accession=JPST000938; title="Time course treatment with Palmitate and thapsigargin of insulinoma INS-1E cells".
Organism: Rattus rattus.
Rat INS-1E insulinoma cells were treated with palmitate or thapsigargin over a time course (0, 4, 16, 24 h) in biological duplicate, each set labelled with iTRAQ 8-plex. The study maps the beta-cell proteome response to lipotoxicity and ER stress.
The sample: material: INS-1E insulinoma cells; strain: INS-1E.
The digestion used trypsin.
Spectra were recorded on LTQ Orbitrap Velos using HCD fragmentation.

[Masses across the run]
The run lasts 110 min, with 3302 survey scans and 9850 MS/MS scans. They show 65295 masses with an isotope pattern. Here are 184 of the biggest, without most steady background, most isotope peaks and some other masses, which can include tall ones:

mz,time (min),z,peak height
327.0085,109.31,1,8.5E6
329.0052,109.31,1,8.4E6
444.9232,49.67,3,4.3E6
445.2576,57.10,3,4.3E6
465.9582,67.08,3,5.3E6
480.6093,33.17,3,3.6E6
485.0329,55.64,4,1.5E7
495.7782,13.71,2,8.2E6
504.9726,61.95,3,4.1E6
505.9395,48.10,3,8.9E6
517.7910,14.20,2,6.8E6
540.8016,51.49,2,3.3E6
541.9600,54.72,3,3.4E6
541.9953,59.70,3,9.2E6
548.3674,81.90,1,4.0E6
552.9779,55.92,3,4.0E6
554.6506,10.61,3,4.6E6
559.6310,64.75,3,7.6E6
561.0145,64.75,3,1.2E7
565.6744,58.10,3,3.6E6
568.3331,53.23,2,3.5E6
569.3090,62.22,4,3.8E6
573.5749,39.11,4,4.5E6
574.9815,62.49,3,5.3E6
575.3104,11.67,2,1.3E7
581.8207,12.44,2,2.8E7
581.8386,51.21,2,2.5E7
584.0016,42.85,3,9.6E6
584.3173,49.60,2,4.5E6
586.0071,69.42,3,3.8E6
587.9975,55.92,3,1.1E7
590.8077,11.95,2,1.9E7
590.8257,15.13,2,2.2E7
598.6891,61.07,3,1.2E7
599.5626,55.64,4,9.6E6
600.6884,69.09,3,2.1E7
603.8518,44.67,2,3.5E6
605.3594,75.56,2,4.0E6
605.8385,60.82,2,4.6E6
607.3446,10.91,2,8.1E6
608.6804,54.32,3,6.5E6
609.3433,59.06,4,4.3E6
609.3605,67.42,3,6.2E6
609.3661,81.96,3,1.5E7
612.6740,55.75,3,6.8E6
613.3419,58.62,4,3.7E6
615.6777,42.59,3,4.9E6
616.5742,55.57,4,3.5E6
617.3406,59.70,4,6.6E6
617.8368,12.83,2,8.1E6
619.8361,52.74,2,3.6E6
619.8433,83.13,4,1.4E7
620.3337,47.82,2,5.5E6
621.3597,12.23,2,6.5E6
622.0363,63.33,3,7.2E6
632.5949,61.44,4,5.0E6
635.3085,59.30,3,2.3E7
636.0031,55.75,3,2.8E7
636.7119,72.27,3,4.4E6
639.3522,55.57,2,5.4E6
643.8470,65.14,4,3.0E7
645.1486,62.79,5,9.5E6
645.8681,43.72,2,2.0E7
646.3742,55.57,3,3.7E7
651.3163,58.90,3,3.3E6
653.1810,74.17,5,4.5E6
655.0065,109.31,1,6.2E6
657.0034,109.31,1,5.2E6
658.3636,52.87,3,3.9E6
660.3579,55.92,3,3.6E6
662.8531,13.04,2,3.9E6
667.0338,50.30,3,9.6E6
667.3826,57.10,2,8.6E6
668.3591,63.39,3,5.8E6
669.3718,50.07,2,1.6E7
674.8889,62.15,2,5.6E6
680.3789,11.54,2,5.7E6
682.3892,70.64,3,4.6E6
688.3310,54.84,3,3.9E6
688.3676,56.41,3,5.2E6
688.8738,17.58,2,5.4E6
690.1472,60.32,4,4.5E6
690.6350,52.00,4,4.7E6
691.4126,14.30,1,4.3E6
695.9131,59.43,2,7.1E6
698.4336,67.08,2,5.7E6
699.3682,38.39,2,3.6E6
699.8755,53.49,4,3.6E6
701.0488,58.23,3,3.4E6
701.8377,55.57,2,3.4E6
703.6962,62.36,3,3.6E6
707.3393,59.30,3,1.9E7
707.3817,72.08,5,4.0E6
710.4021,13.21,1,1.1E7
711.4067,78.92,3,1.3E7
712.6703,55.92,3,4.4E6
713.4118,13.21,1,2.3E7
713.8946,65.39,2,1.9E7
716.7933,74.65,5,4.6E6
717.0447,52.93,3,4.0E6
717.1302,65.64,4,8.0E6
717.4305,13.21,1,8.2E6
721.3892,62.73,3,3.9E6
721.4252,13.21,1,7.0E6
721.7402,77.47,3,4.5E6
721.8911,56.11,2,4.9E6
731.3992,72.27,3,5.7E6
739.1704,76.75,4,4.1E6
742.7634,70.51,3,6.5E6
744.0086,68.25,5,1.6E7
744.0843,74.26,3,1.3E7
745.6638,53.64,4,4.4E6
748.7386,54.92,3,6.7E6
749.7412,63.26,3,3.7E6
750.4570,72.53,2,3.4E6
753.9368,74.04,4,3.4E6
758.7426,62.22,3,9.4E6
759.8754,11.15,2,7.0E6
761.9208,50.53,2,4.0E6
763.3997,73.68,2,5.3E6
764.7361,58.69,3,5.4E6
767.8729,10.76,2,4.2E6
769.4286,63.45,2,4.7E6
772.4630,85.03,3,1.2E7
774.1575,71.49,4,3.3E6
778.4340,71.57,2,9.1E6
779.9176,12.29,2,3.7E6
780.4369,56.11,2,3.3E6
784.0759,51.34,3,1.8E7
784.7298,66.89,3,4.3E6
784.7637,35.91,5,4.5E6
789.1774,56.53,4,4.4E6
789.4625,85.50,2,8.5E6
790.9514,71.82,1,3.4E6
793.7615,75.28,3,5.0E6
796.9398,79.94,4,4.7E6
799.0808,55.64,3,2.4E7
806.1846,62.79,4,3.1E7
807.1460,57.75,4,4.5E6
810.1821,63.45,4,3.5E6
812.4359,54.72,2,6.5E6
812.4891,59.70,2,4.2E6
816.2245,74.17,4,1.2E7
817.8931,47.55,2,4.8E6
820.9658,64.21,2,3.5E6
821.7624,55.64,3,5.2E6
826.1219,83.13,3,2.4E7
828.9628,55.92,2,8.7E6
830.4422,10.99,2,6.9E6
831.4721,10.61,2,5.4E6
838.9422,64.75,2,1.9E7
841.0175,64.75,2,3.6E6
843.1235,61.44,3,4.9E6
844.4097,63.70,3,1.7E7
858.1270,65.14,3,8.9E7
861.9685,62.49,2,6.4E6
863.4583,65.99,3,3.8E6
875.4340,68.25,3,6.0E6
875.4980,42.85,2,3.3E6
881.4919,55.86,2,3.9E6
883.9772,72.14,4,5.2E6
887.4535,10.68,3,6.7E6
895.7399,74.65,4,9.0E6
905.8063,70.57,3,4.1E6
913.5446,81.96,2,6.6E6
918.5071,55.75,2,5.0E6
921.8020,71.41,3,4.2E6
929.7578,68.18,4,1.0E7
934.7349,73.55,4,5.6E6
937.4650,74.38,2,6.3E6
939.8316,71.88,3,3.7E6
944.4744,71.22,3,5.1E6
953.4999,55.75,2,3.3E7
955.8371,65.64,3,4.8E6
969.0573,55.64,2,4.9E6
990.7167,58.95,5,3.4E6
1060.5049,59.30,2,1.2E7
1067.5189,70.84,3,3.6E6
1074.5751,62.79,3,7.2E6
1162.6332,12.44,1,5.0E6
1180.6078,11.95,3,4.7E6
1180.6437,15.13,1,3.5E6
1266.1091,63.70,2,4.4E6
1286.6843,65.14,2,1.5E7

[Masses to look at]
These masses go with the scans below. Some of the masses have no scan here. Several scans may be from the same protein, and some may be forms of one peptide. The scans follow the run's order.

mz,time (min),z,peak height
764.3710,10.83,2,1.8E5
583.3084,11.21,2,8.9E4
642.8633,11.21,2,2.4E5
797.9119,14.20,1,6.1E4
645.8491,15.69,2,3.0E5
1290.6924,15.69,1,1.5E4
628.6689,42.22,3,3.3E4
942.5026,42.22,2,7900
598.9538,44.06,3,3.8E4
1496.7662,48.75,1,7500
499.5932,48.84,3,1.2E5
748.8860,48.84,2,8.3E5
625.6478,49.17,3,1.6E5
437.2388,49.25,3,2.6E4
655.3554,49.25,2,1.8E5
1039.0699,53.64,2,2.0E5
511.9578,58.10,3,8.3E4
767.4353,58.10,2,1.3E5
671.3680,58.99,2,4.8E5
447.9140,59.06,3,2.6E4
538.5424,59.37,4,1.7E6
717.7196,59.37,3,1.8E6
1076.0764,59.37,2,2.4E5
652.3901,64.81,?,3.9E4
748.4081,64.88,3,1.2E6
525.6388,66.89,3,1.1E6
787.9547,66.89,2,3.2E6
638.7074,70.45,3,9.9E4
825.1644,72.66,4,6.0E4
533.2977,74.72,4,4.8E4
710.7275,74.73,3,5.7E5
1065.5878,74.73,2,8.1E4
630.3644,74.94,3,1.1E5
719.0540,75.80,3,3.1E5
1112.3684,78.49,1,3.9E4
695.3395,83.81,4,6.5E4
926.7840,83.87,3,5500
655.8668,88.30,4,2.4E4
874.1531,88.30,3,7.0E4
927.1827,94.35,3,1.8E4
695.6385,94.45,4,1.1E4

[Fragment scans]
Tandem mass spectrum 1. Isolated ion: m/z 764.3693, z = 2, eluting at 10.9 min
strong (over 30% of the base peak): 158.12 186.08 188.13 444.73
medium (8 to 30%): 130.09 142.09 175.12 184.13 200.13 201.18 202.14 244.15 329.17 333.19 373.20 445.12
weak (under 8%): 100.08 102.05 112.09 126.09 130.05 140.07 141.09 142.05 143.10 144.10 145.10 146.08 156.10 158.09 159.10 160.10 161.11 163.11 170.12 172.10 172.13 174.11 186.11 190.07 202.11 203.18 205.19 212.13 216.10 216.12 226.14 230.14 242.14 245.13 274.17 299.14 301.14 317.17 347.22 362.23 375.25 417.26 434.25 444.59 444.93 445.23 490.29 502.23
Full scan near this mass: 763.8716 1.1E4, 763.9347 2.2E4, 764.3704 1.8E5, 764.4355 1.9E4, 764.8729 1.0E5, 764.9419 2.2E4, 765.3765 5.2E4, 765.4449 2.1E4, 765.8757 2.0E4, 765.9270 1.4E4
What it could be:
1) (+304.21)-GQSQM(+15.99)VEDASR, 90%
Annotated peaks: 175.12 is y1, 333.19 is y3, 362.23 is b1, 490.29 is b2, 158.09 is y1-NH3, 245.13 is y2-NH3, 102.05 is Imm-E, 112.09 is Imm-R-NH3

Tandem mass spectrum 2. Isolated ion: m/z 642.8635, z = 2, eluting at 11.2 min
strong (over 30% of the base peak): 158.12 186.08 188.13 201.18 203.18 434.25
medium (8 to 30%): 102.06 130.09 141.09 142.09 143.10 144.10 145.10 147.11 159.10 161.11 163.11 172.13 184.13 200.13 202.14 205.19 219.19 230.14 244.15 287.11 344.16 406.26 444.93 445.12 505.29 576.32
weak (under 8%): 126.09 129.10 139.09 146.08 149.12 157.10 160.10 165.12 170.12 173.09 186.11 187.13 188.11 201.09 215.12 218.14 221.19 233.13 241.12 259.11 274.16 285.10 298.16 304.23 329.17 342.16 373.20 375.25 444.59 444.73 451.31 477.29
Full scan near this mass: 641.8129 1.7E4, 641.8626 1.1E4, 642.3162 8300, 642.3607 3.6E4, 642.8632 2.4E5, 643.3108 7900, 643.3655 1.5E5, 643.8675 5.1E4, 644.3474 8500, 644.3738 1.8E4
What it could be: unidentified

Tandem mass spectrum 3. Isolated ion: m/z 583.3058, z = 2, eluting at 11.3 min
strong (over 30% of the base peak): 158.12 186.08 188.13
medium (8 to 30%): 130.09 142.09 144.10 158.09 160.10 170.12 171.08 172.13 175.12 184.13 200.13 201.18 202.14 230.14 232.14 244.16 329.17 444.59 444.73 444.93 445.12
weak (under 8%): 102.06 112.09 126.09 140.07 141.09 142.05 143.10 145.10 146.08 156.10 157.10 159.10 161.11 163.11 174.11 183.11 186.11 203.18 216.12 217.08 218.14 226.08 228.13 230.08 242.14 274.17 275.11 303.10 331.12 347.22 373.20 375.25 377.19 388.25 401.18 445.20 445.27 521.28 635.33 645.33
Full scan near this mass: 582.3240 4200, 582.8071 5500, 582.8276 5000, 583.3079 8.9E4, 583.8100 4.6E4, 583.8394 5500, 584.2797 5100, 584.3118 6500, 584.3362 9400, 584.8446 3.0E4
What it could be:
1) (+304.21)-TDNINER, 70%
Annotated peaks: 175.12 is y1, 645.33 is y5, 521.28 is b2, 635.33 is b3, 158.09 is y1-NH3, 401.18 is y3-NH3, 102.06 is Imm-E, 112.09 is Imm-R-NH3

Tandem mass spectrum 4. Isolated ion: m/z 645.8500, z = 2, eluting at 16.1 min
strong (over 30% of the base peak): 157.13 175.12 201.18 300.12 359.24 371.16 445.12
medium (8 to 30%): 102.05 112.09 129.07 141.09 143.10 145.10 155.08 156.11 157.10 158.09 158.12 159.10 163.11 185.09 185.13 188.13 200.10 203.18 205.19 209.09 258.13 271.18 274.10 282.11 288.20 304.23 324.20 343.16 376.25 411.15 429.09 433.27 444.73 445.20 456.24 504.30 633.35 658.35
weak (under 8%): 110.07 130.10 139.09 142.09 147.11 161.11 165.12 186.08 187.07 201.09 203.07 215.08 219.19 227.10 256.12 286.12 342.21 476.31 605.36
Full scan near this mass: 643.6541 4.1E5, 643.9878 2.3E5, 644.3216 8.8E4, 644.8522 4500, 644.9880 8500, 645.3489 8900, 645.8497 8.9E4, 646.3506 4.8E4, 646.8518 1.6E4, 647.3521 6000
What it could be:
1) (+304.21)-AGAEPSDAIR, 99%
Annotated peaks: 175.12 is y1, 288.20 is y2, 359.24 is y3, 658.35 is y6, 376.25 is b1, 433.27 is b2, 504.30 is b3, 633.35 is b4, 158.09 is y1-NH3, 271.18 is y2-NH3, 342.21 is y3-NH3, 476.31 is a3, 605.36 is a4, 274.10 is int. SDA, 282.11 is int. PSD-H2O, 300.12 is int. PSD, 371.16 is int. PSDA, 102.05 is Imm-E, 112.09 is Imm-R-NH3

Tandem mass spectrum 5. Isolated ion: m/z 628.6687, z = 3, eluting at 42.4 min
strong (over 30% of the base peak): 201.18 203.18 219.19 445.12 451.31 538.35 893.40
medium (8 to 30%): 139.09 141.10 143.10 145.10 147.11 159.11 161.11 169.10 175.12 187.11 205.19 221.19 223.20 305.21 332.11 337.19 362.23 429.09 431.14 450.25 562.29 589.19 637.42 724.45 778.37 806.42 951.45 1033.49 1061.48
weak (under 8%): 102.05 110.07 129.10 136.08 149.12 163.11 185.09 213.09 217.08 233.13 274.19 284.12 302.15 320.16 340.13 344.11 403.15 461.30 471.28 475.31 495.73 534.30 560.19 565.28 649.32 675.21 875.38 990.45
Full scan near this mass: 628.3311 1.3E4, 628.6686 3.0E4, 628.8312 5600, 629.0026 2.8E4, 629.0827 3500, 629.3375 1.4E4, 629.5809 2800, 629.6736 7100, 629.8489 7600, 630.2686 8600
What it could be:
1) (+304.21)-PC(+57.02)SEDPAVSVSK(+304.21), 99%
Annotated peaks: 451.31 is y1, 538.35 is y2, 637.42 is y3, 724.45 is y4, 562.29 is b2, 649.32 is b3, 778.37 is b4, 893.40 is b5, 990.45 is b6, 1061.48 is b7, 875.38 is b5-H2O, 534.30 is a2, 1033.49 is a7, 284.12 is int. DPA, 332.11 is int. SED, 102.05 is Imm-E, 305.21 is tag ion

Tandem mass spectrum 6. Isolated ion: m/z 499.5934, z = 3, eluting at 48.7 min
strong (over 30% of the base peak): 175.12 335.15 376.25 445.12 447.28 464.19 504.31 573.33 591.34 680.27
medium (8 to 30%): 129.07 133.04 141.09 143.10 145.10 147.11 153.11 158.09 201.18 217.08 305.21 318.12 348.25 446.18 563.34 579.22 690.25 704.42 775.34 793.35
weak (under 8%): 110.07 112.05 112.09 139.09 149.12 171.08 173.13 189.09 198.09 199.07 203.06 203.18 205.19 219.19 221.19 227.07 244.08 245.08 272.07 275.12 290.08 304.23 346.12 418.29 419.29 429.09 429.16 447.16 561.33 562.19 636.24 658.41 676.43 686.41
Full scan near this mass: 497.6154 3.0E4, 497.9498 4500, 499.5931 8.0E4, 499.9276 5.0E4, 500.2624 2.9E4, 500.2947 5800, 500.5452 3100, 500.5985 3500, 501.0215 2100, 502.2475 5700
What it could be:
1) (+304.21)-AAGSLLTDEC(+57.02)R, 99%
Annotated peaks: 175.12 is y1, 335.15 is y2, 464.19 is y3, 579.22 is y4, 680.27 is y5, 793.35 is y6, 376.25 is b1, 447.28 is b2, 504.31 is b3, 591.34 is b4, 704.42 is b5, 158.09 is y1-NH3, 318.12 is y2-NH3, 446.18 is y3-H2O, 447.16 is y3-NH3, 562.19 is y4-NH3, 775.34 is y6-H2O, 573.33 is b4-H2O, 686.41 is b5-H2O, 348.25 is a1, 419.29 is a2, 563.34 is a4, 676.43 is a5, 129.07 is int. AG, 189.09 is int. TD-CO, 199.07 is int. TD-H2O, 217.08 is int. TD, 227.07 is int. DE-H2O, 245.08 is int. DE, 272.07 is int. EC(+57.02)-H2O, 290.08 is int. EC(+57.02), 346.12 is int. TDE, 112.09 is Imm-R-NH3, 133.04 is Imm-C(cam), 305.21 is tag ion

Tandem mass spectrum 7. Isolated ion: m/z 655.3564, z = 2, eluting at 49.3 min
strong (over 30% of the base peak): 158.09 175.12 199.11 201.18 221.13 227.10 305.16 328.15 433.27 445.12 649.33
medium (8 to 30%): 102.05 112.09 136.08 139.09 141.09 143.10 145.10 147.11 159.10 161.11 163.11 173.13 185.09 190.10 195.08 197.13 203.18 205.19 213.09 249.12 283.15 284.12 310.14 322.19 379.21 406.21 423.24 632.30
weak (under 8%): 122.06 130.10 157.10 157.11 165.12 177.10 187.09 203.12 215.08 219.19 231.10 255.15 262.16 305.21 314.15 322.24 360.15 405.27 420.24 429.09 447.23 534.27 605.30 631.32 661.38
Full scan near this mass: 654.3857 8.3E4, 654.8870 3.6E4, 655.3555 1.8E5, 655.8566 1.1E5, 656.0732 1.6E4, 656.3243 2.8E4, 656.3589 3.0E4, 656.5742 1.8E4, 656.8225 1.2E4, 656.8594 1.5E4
What it could be:
1) (+304.21)-QIDPETFR, 90%
Annotated peaks: 175.12 is y1, 322.19 is y2, 423.24 is y3, 649.33 is y5, 433.27 is b1, 661.38 is b3, 157.11 is y1-H2O, 158.09 is y1-NH3, 305.16 is y2-NH3, 406.21 is y3-NH3, 534.27 is y4-H2O, 631.32 is y5-H2O, 632.30 is y5-NH3, 405.27 is a1, 310.14 is int. PET-H2O, 328.15 is int. PET, 102.05 is Imm-E, 112.09 is Imm-R-NH3, 305.21 is tag ion

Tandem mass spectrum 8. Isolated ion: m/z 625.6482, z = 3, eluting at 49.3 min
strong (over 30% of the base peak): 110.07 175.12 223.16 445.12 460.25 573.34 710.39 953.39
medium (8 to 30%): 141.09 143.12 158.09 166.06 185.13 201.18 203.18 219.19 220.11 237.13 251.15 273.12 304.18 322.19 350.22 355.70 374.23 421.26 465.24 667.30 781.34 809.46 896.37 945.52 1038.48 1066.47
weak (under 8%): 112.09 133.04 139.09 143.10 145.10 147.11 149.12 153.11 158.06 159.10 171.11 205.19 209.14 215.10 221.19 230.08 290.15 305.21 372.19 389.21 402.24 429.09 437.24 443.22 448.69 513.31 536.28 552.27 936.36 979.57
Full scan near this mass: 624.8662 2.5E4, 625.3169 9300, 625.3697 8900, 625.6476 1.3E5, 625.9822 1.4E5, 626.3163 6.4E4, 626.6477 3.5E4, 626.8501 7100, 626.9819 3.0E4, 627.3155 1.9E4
What it could be:
1) (+304.21)-C(+57.02)SDNDGIVHIAVDR, 99%
Annotated peaks: 175.12 is y1, 290.15 is y2, 389.21 is y3, 460.25 is y4, 573.34 is y5, 710.39 is y6, 355.70 is y6 2+, 809.46 is y7, 979.57 is y9, 465.24 is b1, 552.27 is b2, 667.30 is b3, 781.34 is b4, 896.37 is b5, 953.39 is b6, 1066.47 is b7, 158.09 is y1-NH3, 273.12 is y2-NH3, 372.19 is y3-NH3, 443.22 is y4-NH3, 936.36 is b6-NH3, 437.24 is a1, 1038.48 is a7, 143.12 is int. GI-CO, 171.11 is int. GI, 185.13 is int. IA, 209.14 is int. VH-CO, 215.10 is int. VD, 223.16 is int. HI-CO, 230.08 is int. DN, 237.13 is int. VH, 251.15 is int. HI, 322.19 is int. HIA, 350.22 is int. IVH, 421.26 is int. VHIA, 110.07 is Imm-H, 112.09 is Imm-R-NH3, 133.04 is Imm-C(cam), 305.21 is tag ion

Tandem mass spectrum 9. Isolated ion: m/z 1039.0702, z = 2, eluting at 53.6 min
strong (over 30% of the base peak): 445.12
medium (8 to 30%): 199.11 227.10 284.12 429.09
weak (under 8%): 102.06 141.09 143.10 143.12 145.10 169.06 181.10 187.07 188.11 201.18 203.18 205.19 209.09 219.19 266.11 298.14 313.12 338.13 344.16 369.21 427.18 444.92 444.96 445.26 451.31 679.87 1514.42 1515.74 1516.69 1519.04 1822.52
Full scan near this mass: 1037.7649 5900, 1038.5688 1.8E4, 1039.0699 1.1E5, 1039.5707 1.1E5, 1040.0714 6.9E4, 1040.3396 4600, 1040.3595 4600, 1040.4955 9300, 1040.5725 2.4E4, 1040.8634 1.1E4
What it could be: none found

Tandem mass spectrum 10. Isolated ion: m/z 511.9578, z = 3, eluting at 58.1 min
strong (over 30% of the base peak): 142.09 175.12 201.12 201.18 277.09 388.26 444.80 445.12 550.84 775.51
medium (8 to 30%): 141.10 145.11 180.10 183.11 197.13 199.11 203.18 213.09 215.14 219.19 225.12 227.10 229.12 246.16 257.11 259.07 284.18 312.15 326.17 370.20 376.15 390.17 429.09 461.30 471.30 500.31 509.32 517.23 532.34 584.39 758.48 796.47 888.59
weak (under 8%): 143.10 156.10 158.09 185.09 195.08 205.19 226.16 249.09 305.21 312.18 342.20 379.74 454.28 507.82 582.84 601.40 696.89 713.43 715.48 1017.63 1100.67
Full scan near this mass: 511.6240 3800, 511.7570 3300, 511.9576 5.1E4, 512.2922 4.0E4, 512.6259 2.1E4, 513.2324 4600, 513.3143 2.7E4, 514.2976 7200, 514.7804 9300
What it could be:
1) (+42.01)-VDIM(+15.99)ELPK(+304.21)AR, 99%
Annotated peaks: 175.12 is y1, 246.16 is y2, 775.51 is y4, 388.26 is y4 2+, 888.59 is y5, 444.80 is y5 2+, 1017.63 is y6, 509.32 is y6 2+, 582.84 is y7 2+, 696.89 is y9 2+, 142.09 is b1, 257.11 is b2, 370.20 is b3, 517.23 is b4, 158.09 is y1-NH3, 758.48 is y4-NH3, 379.74 is y4-NH3 2+, 500.31 is y6-H2O 2+, 1100.67 is y7-CH4SO, 550.84 is y7-CH4SO 2+, 229.12 is a2, 342.20 is a3, 376.15 is int. DIM(+15.99), 390.17 is int. IM(+15.99)E, 601.40 is int. PK(+304.21)A, 305.21 is tag ion

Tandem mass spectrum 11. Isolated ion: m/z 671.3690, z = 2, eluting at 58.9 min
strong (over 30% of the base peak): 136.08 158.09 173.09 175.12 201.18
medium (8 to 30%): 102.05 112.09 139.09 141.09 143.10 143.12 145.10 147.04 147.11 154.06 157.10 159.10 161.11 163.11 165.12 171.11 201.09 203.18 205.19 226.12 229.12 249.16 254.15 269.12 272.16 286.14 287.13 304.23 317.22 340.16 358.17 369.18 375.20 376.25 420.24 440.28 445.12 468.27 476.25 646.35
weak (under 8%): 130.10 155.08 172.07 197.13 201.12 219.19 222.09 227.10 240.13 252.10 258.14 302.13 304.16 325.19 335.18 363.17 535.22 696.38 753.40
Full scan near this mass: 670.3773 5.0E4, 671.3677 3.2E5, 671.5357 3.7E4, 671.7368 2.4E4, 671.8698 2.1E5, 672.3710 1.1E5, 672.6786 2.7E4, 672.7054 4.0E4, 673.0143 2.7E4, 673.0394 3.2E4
What it could be:
1) (+304.21)-YLDGLTAER, 99%
Annotated peaks: 175.12 is y1, 304.16 is y2, 375.20 is y3, 476.25 is y4, 646.35 is y6, 468.27 is b1, 696.38 is b3, 753.40 is b4, 158.09 is y1-NH3, 287.13 is y2-NH3, 358.17 is y3-NH3, 440.28 is a1, 254.15 is int. GLT-H2O, 272.16 is int. GLT, 286.14 is int. LDG, 302.13 is int. TAE, 102.05 is Imm-E, 112.09 is Imm-R-NH3, 136.08 is Imm-Y

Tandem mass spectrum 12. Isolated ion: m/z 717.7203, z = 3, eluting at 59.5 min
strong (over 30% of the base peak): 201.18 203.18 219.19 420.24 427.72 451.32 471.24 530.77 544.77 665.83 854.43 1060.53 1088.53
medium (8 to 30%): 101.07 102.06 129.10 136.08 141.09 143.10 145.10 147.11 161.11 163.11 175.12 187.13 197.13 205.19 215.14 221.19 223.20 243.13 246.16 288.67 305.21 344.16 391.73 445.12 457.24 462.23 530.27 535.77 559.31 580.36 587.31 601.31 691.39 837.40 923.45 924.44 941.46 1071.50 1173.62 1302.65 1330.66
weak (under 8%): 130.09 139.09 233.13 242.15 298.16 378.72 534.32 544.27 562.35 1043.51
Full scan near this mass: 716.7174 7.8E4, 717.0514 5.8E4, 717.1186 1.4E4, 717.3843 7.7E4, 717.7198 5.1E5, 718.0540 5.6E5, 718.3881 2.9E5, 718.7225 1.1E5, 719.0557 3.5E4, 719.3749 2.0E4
What it could be:
1) (+304.21)-DRYDSFIELQEK(+304.21), 99%
Annotated peaks: 451.32 is y1, 580.36 is y2, 420.24 is b1, 288.67 is b2 2+, 854.43 is b4, 427.72 is b4 2+, 941.46 is b5, 471.24 is b5 2+, 1088.53 is b6, 544.77 is b6 2+, 601.31 is b7 2+, 1330.66 is b8, 665.83 is b8 2+, 562.35 is y2-H2O, 691.39 is y3-NH3, 559.31 is b2-NH3, 837.40 is b4-NH3, 923.45 is b5-H2O, 924.44 is b5-NH3, 462.23 is b5-H2O 2+, 1071.50 is b6-NH3, 535.77 is b6-H2O 2+, 1060.53 is a6, 1302.65 is a8, 215.14 is int. IE-CO, 242.15 is int. LQ, 243.13 is int. IE, 101.07 is Imm-Q, 102.06 is Imm-E, 136.08 is Imm-Y, 305.21 is tag ion

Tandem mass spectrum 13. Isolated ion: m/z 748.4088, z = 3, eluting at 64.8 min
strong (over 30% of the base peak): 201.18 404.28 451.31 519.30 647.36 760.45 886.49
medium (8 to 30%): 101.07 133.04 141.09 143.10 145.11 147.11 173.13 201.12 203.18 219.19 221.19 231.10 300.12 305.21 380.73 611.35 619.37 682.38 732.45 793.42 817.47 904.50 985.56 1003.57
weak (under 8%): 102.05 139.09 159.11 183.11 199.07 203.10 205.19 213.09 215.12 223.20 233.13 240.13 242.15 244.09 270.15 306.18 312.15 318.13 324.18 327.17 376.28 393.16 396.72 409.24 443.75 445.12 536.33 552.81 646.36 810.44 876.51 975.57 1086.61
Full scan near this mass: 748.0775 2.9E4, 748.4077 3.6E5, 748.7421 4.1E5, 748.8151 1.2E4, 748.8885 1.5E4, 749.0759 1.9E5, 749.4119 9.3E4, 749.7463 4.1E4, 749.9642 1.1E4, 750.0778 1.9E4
What it could be: no confident match

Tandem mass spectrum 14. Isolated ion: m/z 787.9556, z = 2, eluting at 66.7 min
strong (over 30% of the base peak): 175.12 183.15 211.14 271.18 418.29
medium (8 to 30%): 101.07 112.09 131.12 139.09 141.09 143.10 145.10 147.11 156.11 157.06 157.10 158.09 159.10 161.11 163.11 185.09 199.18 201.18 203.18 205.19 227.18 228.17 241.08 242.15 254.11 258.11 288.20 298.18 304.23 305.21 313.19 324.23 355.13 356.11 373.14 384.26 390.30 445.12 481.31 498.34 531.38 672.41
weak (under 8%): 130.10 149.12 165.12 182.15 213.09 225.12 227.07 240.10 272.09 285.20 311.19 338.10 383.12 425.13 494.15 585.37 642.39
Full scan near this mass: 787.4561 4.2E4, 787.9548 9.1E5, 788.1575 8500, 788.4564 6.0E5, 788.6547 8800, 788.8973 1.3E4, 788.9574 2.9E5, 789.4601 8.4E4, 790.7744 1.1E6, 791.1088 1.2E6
What it could be:
1) (+304.21)-LLQEDSSPLLR, 99%
Annotated peaks: 175.12 is y1, 288.20 is y2, 498.34 is y4, 585.37 is y5, 672.41 is y6, 418.29 is b1, 531.38 is b2, 158.09 is y1-NH3, 271.18 is y2-NH3, 384.26 is y3-NH3, 481.31 is y4-NH3, 390.30 is a1, 298.18 is int. SPL, 324.23 is int. PLL, 355.13 is int. QED-H2O, 373.14 is int. QED, 101.07 is Imm-Q, 112.09 is Imm-R-NH3, 305.21 is tag ion

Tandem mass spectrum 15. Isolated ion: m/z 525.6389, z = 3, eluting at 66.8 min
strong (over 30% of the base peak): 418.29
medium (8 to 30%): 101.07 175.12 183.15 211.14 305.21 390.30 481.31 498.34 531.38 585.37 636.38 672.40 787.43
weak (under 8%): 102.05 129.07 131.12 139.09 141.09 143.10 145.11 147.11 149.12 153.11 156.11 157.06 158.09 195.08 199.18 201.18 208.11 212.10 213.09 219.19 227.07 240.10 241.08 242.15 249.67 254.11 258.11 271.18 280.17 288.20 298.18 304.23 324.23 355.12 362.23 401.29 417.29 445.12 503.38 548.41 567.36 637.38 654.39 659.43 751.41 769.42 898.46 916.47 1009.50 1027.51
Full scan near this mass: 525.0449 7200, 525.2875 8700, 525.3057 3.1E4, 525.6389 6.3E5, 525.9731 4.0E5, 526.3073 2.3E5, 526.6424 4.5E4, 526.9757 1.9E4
Same neutral mass as scan 14, at another charge and at about the same time. Recurring here: scan 14's b1, b2, y1, y2, y4, y5 and y6.
What it could be:
1) (+304.21)-LLQEDSSPLLR, 99%
Annotated peaks: 175.12 is y1, 288.20 is y2, 401.29 is y3, 498.34 is y4, 249.67 is y4 2+, 585.37 is y5, 672.40 is y6, 787.43 is y7, 916.47 is y8, 418.29 is b1, 531.38 is b2, 659.43 is b3, 158.09 is y1-NH3, 271.18 is y2-NH3, 481.31 is y4-NH3, 567.36 is y5-H2O, 654.39 is y6-H2O, 769.42 is y7-H2O, 898.46 is y8-H2O, 1027.51 is y9-NH3, 390.30 is a1, 503.38 is a2, 183.15 is int. PL-CO, 211.14 is int. PL, 240.10 is int. QE-H2O, 242.15 is int. LQ, 258.11 is int. QE, 280.17 is int. SPL-H2O, 298.18 is int. SPL, 324.23 is int. PLL, 101.07 is Imm-Q, 102.05 is Imm-E, 305.21 is tag ion

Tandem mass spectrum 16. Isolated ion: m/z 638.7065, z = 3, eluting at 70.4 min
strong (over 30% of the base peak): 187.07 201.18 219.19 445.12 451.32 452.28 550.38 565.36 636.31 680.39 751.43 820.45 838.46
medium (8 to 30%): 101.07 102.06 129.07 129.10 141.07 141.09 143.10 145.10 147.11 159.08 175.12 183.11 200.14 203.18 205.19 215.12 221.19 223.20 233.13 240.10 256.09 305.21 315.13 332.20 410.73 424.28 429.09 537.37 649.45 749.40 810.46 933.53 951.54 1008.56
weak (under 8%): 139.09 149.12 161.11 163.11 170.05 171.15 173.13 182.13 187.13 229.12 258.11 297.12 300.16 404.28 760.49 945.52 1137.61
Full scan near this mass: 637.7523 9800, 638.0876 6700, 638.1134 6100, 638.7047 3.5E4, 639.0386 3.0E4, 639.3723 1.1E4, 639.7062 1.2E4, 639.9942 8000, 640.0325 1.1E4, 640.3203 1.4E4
What it could be:
1) (+304.21)-FLDASLGEQVVK(+304.21), 99%
Annotated peaks: 451.32 is y1, 550.38 is y2, 649.45 is y3, 452.28 is b1, 565.36 is b2, 680.39 is b3, 751.43 is b4, 838.46 is b5, 951.54 is b6, 1008.56 is b7, 1137.61 is b8, 760.49 is y4-NH3, 820.45 is b5-H2O, 933.53 is b6-H2O, 424.28 is a1, 537.37 is a2, 810.46 is a5, 141.07 is int. AS-H2O, 159.08 is int. AS, 187.07 is int. DA, 229.12 is int. LD, 240.10 is int. EQ-H2O, 258.11 is int. EQ, 297.12 is int. GEQ-H2O, 300.16 is int. LDA, 315.13 is int. GEQ, 101.07 is Imm-Q, 102.06 is Imm-E, 305.21 is tag ion

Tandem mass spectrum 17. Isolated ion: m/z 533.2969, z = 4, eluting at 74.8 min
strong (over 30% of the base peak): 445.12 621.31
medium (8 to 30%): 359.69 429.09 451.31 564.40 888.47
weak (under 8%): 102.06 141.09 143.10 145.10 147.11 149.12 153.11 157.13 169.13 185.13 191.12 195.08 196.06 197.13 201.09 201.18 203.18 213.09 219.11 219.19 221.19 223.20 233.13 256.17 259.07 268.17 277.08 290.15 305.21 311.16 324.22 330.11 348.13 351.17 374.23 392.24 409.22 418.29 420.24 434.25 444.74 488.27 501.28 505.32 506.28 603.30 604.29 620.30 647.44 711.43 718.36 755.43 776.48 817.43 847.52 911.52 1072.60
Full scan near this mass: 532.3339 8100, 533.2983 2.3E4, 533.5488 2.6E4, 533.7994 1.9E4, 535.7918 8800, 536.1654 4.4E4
What it could be:
1) (+304.21)-SNDPVALAFAEM(+15.99)LK(+304.21), 90%
2) (+304.21)-SNDPVAFALAEM(+15.99)LK(+304.21), 5%
Another sequence also explains some of the peaks.
Annotated peaks for the leading candidate: 451.31 is y1, 564.40 is y2, 711.43 is y3, 911.52 is y5, 755.43 is y11 2+, 392.24 is b1, 506.28 is b2, 621.31 is b3, 718.36 is b4, 817.43 is b5, 888.47 is b6, 1072.60 is b8, 647.44 is y3-CH4SO, 776.48 is y4-CH4SO, 847.52 is y5-CH4SO, 488.27 is b2-H2O, 603.30 is b3-H2O, 604.29 is b3-NH3, 256.17 is int. ALA, 268.17 is int. PVA, 290.15 is int. AFA, 330.11 is int. AEM(+15.99)-H2O, 348.13 is int. AEM(+15.99), 102.06 is Imm-E, 305.21 is tag ion

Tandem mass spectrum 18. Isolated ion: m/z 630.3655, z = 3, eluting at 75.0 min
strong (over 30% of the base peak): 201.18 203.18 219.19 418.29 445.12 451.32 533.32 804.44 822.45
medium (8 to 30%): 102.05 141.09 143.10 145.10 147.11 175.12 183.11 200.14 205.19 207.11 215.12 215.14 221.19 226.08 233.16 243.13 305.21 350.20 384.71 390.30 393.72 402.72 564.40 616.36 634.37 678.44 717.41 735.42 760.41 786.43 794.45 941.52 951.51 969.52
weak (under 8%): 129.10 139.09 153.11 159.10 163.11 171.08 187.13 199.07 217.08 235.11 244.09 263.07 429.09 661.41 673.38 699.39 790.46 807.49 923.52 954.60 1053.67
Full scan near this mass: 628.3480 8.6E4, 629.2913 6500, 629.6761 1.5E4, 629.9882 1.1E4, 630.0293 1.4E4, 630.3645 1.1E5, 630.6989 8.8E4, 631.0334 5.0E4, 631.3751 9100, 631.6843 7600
What it could be:
1) (+304.21)-IDTTSFLENLK(+304.21), 99%
Annotated peaks: 451.32 is y1, 564.40 is y2, 678.44 is y3, 807.49 is y4, 418.29 is b1, 533.32 is b2, 634.37 is b3, 735.42 is b4, 822.45 is b5, 969.52 is b6, 661.41 is y3-NH3, 790.46 is y4-NH3, 616.36 is b3-H2O, 717.41 is b4-H2O, 804.44 is b5-H2O, 951.51 is b6-H2O, 390.30 is a1, 794.45 is a5, 941.52 is a6, 199.07 is int. DT-H2O, 207.11 is int. SF-CO, 215.14 is int. LE-CO, 217.08 is int. DT, 226.08 is int. EN-H2O, 235.11 is int. SF, 243.13 is int. LE, 244.09 is int. EN, 102.05 is Imm-E, 305.21 is tag ion

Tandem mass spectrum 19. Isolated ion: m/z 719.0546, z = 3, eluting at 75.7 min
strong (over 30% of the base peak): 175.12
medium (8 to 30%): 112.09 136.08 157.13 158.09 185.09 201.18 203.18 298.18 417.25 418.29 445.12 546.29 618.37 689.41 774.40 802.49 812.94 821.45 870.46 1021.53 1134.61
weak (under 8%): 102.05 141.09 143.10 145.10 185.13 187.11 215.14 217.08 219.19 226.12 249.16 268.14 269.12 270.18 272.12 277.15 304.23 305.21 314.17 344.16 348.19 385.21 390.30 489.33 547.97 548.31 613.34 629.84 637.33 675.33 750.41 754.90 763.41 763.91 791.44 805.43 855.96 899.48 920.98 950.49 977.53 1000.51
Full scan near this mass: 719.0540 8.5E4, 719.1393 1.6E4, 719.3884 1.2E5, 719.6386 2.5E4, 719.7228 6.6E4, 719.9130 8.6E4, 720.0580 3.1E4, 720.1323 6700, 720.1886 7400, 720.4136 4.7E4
What it could be:
1) (+42.01)-AALTDVQRLQSRVEELER, 98%
Annotated peaks: 175.12 is y1, 417.25 is y3, 546.29 is y4, 675.33 is y5, 774.40 is y6, 629.84 is y10 2+, 821.45 is y13 2+, 185.09 is b2, 298.18 is b3, 805.43 is b14 2+, 158.09 is y1-NH3, 1000.51 is y8-NH3, 763.41 is y12-NH3 2+, 812.94 is y13-NH3 2+, 870.46 is y14-NH3 2+, 920.98 is y15-NH3 2+, 977.53 is y16-NH3 2+, 270.18 is a3, 157.13 is int. AL-CO, 185.13 is int. AL, 215.14 is int. LT, 217.08 is int. TD, 102.05 is Imm-E, 112.09 is Imm-R-NH3, 763.91 is y12-NH3 2+ isotope
Probable co-eluting peptide: (+304.21)-LAEALYIADR, charge 2, m/z 719.91; its peaks: 489.33 is b2, 618.37 is b3, 637.33 is y5, 689.41 is b4, 750.41 is y6, 802.49 is b5, 950.49 is y8, 1021.53 is y9

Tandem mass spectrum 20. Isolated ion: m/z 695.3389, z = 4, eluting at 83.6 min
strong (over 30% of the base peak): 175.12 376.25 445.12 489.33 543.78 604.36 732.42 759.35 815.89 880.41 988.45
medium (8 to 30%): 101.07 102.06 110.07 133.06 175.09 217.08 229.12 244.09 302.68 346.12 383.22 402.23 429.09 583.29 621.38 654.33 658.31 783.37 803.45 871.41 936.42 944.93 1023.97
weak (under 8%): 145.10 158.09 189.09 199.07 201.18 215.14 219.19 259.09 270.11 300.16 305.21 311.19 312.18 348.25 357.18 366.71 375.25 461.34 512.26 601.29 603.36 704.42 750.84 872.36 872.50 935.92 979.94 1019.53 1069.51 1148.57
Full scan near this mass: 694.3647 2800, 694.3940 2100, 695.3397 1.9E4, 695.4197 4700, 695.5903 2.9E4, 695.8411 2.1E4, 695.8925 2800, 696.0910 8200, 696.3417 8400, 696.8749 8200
What it could be:
1) (+304.21)-ALDQASEEIW(+15.99)NDFREAAEAHR, 90%
Annotated peaks: 175.12 is y1, 312.18 is y2, 383.22 is y3, 512.26 is y4, 583.29 is y5, 654.33 is y6, 783.37 is y7, 543.78 is y9 2+, 601.29 is y10 2+, 658.31 is y11 2+, 759.35 is y12 2+, 815.89 is y13 2+, 880.41 is y14 2+, 944.93 is y15 2+, 988.45 is y16 2+, 1023.97 is y17 2+, 376.25 is b1, 489.33 is b2, 604.36 is b3, 732.42 is b4, 803.45 is b5, 1019.53 is b7, 1148.57 is b8, 158.09 is y1-NH3, 1069.51 is y9-NH3, 750.84 is y12-NH3 2+, 871.41 is y14-H2O 2+, 935.92 is y15-H2O 2+, 936.42 is y15-NH3 2+, 979.94 is y16-NH3 2+, 348.25 is a1, 461.34 is a2, 704.42 is a4, 189.09 is int. SE-CO, 199.07 is int. SE-H2O, 217.08 is int. SE, 229.12 is int. LD, 244.09 is int. DQ, 259.09 is int. EE, 346.12 is int. SEE, 357.18 is int. LDQ, 101.07 is Imm-Q, 102.06 is Imm-E, 110.07 is Imm-H, 305.21 is tag ion

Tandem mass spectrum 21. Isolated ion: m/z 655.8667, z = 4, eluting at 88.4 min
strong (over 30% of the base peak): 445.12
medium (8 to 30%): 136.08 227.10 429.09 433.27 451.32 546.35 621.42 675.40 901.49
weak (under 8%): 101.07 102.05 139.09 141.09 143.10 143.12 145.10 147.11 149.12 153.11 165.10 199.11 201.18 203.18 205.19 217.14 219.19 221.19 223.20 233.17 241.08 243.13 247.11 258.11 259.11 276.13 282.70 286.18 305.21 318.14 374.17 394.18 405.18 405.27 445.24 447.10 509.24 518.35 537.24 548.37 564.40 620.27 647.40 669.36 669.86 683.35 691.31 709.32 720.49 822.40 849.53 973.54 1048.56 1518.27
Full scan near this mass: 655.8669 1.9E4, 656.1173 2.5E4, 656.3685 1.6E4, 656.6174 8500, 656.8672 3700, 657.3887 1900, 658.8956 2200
What it could be:
1) (+304.21)-QLEPEFYTALFQEVGLK(+304.21), 99%
Annotated peaks: 451.32 is y1, 564.40 is y2, 282.70 is y2 2+, 621.42 is y3, 720.49 is y4, 849.53 is y5, 973.54 is y14 2+, 433.27 is b1, 546.35 is b2, 675.40 is b3, 901.49 is b5, 1048.56 is b6, 405.27 is a1, 518.35 is a2, 647.40 is a3, 286.18 is int. TAL, 374.17 is int. PEF, 405.18 is int. FQE, 537.24 is int. PEFY, 709.32 is int. PEFYTA, 101.07 is Imm-Q, 102.05 is Imm-E, 136.08 is Imm-Y, 305.21 is tag ion

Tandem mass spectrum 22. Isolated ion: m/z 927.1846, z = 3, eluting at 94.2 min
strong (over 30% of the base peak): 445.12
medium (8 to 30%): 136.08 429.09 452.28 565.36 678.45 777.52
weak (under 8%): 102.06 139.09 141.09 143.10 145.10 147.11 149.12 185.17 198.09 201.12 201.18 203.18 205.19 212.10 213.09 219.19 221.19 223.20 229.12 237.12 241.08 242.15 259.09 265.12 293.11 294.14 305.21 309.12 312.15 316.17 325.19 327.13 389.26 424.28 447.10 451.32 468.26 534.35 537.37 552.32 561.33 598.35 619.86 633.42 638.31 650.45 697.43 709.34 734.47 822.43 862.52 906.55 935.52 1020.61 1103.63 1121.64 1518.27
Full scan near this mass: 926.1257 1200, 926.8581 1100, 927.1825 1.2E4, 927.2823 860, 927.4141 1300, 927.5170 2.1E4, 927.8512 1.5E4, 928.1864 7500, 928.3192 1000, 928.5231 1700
What it could be:
1) (+304.21)-FILVENTYEEVVLQTVM(+15.99)K(+304.21), 99%
Annotated peaks: 451.32 is y1, 598.35 is y2, 452.28 is b1, 565.36 is b2, 678.45 is b3, 777.52 is b4, 906.55 is b5, 1020.61 is b6, 1121.64 is b7, 534.35 is y2-CH4SO, 633.42 is y3-CH4SO, 734.47 is y4-CH4SO, 862.52 is y5-CH4SO, 561.33 is y7-NH3 2+, 1103.63 is b7-H2O, 424.28 is a1, 537.37 is a2, 650.45 is a3, 102.06 is Imm-E, 136.08 is Imm-Y, 305.21 is tag ion

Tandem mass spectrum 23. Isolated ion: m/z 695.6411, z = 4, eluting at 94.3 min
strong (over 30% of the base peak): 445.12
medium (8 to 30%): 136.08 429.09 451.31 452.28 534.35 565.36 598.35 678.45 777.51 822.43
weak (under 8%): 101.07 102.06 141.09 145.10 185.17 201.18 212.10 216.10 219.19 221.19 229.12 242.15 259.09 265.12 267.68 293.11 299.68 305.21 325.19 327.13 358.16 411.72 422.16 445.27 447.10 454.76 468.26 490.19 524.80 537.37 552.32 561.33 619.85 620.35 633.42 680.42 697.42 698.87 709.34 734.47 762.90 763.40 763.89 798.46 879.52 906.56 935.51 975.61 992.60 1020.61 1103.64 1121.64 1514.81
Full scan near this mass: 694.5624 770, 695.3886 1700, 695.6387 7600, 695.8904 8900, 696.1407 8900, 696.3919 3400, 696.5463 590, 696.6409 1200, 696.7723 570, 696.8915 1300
The same neutral mass as scan 22, at another charge and at about the same time. The peaks in common include that scan's b2, b3, b4, b5, b6, b7, y1 and y2.
What it could be:
1) (+304.21)-FILVENTYEEVVLQTVM(+15.99)K(+304.21), 99%
Annotated peaks: 451.31 is y1, 598.35 is y2, 299.68 is y2 2+, 697.42 is y3, 798.46 is y4, 452.28 is b1, 565.36 is b2, 678.45 is b3, 777.51 is b4, 906.56 is b5, 1020.61 is b6, 1121.64 is b7, 534.35 is y2-CH4SO, 267.68 is y2-CH4SO 2+, 633.42 is y3-CH4SO, 734.47 is y4-CH4SO, 454.76 is y5-H2O 2+, 975.61 is y6-CH4SO, 561.33 is y7-NH3 2+, 1103.64 is b7-H2O, 537.37 is a2, 992.60 is a6, 358.16 is int. EEV, 422.16 is int. YEE, 101.07 is Imm-Q, 102.06 is Imm-E, 136.08 is Imm-Y, 305.21 is tag ion

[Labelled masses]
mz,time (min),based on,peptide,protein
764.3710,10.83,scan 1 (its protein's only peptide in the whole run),(+304.21)-GQSQM(+15.99)VEDASR,Accs (rests on one peptide)
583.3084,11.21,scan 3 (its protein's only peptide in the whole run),(+304.21)-TDNINER (uncertain),"Itsn2, if the peptide is right (rests on one peptide)"
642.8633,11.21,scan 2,no label,-
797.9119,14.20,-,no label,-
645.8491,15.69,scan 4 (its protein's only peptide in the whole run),(+304.21)-AGAEPSDAIR,Trip13 (rests on one peptide)
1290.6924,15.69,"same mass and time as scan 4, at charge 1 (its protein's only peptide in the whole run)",(+304.21)-AGAEPSDAIR,Trip13 (rests on one peptide)
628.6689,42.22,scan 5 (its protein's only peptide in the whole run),(+304.21)-PC(+57.02)SEDPAVSVSK(+304.21),Dut (rests on one peptide)
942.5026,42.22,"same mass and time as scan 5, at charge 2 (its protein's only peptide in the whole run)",(+304.21)-PC(+57.02)SEDPAVSVSK(+304.21),Dut (rests on one peptide)
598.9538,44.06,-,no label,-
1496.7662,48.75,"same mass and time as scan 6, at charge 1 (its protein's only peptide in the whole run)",(+304.21)-AAGSLLTDEC(+57.02)R,Macrod1 (rests on one peptide)
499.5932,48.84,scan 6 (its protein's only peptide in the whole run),(+304.21)-AAGSLLTDEC(+57.02)R,Macrod1 (rests on one peptide)
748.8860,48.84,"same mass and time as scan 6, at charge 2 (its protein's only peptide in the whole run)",(+304.21)-AAGSLLTDEC(+57.02)R,Macrod1 (rests on one peptide)
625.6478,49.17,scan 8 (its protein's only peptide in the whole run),(+304.21)-C(+57.02)SDNDGIVHIAVDR,Lemd3 (rests on one peptide)
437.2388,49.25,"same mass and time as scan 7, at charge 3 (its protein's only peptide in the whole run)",(+304.21)-QIDPETFR,Dennd3 (rests on one peptide)
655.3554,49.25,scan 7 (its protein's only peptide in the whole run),(+304.21)-QIDPETFR,Dennd3 (rests on one peptide)
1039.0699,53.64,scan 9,no label,-
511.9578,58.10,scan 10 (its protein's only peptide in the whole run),(+42.01)-VDIM(+15.99)ELPK(+304.21)AR,Rpa3 (rests on one peptide)
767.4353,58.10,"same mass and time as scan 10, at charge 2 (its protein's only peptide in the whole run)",(+42.01)-VDIM(+15.99)ELPK(+304.21)AR,Rpa3 (rests on one peptide)
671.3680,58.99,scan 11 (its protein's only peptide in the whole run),(+304.21)-YLDGLTAER,"KRT2 of Homo sapiens (or a close relative), a contaminant (rests on one peptide)"
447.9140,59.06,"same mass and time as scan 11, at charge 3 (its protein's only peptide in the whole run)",(+304.21)-YLDGLTAER,"KRT2 of Homo sapiens (or a close relative), a contaminant (rests on one peptide)"
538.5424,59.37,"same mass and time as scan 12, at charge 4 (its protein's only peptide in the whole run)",(+304.21)-DRYDSFIELQEK(+304.21),Farsb (rests on one peptide)
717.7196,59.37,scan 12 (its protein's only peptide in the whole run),(+304.21)-DRYDSFIELQEK(+304.21),Farsb (rests on one peptide)
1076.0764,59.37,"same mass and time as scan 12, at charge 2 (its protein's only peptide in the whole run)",(+304.21)-DRYDSFIELQEK(+304.21),Farsb (rests on one peptide)
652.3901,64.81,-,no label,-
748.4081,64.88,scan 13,no label,-
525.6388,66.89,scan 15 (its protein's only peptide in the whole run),(+304.21)-LLQEDSSPLLR,Ddx41 (rests on one peptide)
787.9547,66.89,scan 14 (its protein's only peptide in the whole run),(+304.21)-LLQEDSSPLLR,Ddx41 (rests on one peptide)
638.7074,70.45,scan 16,(+304.21)-FLDASLGEQVVK(+304.21),Utp20
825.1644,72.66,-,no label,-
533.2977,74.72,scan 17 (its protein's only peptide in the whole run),(+304.21)-SNDPVALAFAEM(+15.99)LK(+304.21),Tmod2 (rests on one peptide)
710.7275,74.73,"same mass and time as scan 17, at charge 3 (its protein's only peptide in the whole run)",(+304.21)-SNDPVALAFAEM(+15.99)LK(+304.21),Tmod2 (rests on one peptide)
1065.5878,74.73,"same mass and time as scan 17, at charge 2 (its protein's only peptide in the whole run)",(+304.21)-SNDPVALAFAEM(+15.99)LK(+304.21),Tmod2 (rests on one peptide)
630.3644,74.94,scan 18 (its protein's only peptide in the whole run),(+304.21)-IDTTSFLENLK(+304.21),Knl1 (rests on one peptide)
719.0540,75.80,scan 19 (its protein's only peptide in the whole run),(+42.01)-AALTDVQRLQSRVEELER,Dctn3 (rests on one peptide)
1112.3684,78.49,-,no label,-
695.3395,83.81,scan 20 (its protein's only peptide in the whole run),(+304.21)-ALDQASEEIW(+15.99)NDFREAAEAHR,Metap2 (rests on one peptide)
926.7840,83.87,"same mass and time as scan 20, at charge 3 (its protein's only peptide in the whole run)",(+304.21)-ALDQASEEIW(+15.99)NDFREAAEAHR,Metap2 (rests on one peptide)
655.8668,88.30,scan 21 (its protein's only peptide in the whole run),(+304.21)-QLEPEFYTALFQEVGLK(+304.21),Ral GTPase-activating protein subunit beta (A6JWW9) (rests on one peptide)
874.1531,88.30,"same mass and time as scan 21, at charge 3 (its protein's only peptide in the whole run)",(+304.21)-QLEPEFYTALFQEVGLK(+304.21),Ral GTPase-activating protein subunit beta (A6JWW9) (rests on one peptide)
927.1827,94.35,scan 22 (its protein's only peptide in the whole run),(+304.21)-FILVENTYEEVVLQTVM(+15.99)K(+304.21),Niban2 (rests on one peptide)
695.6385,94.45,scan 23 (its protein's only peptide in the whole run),(+304.21)-FILVENTYEEVVLQTVM(+15.99)K(+304.21),Niban2 (rests on one peptide)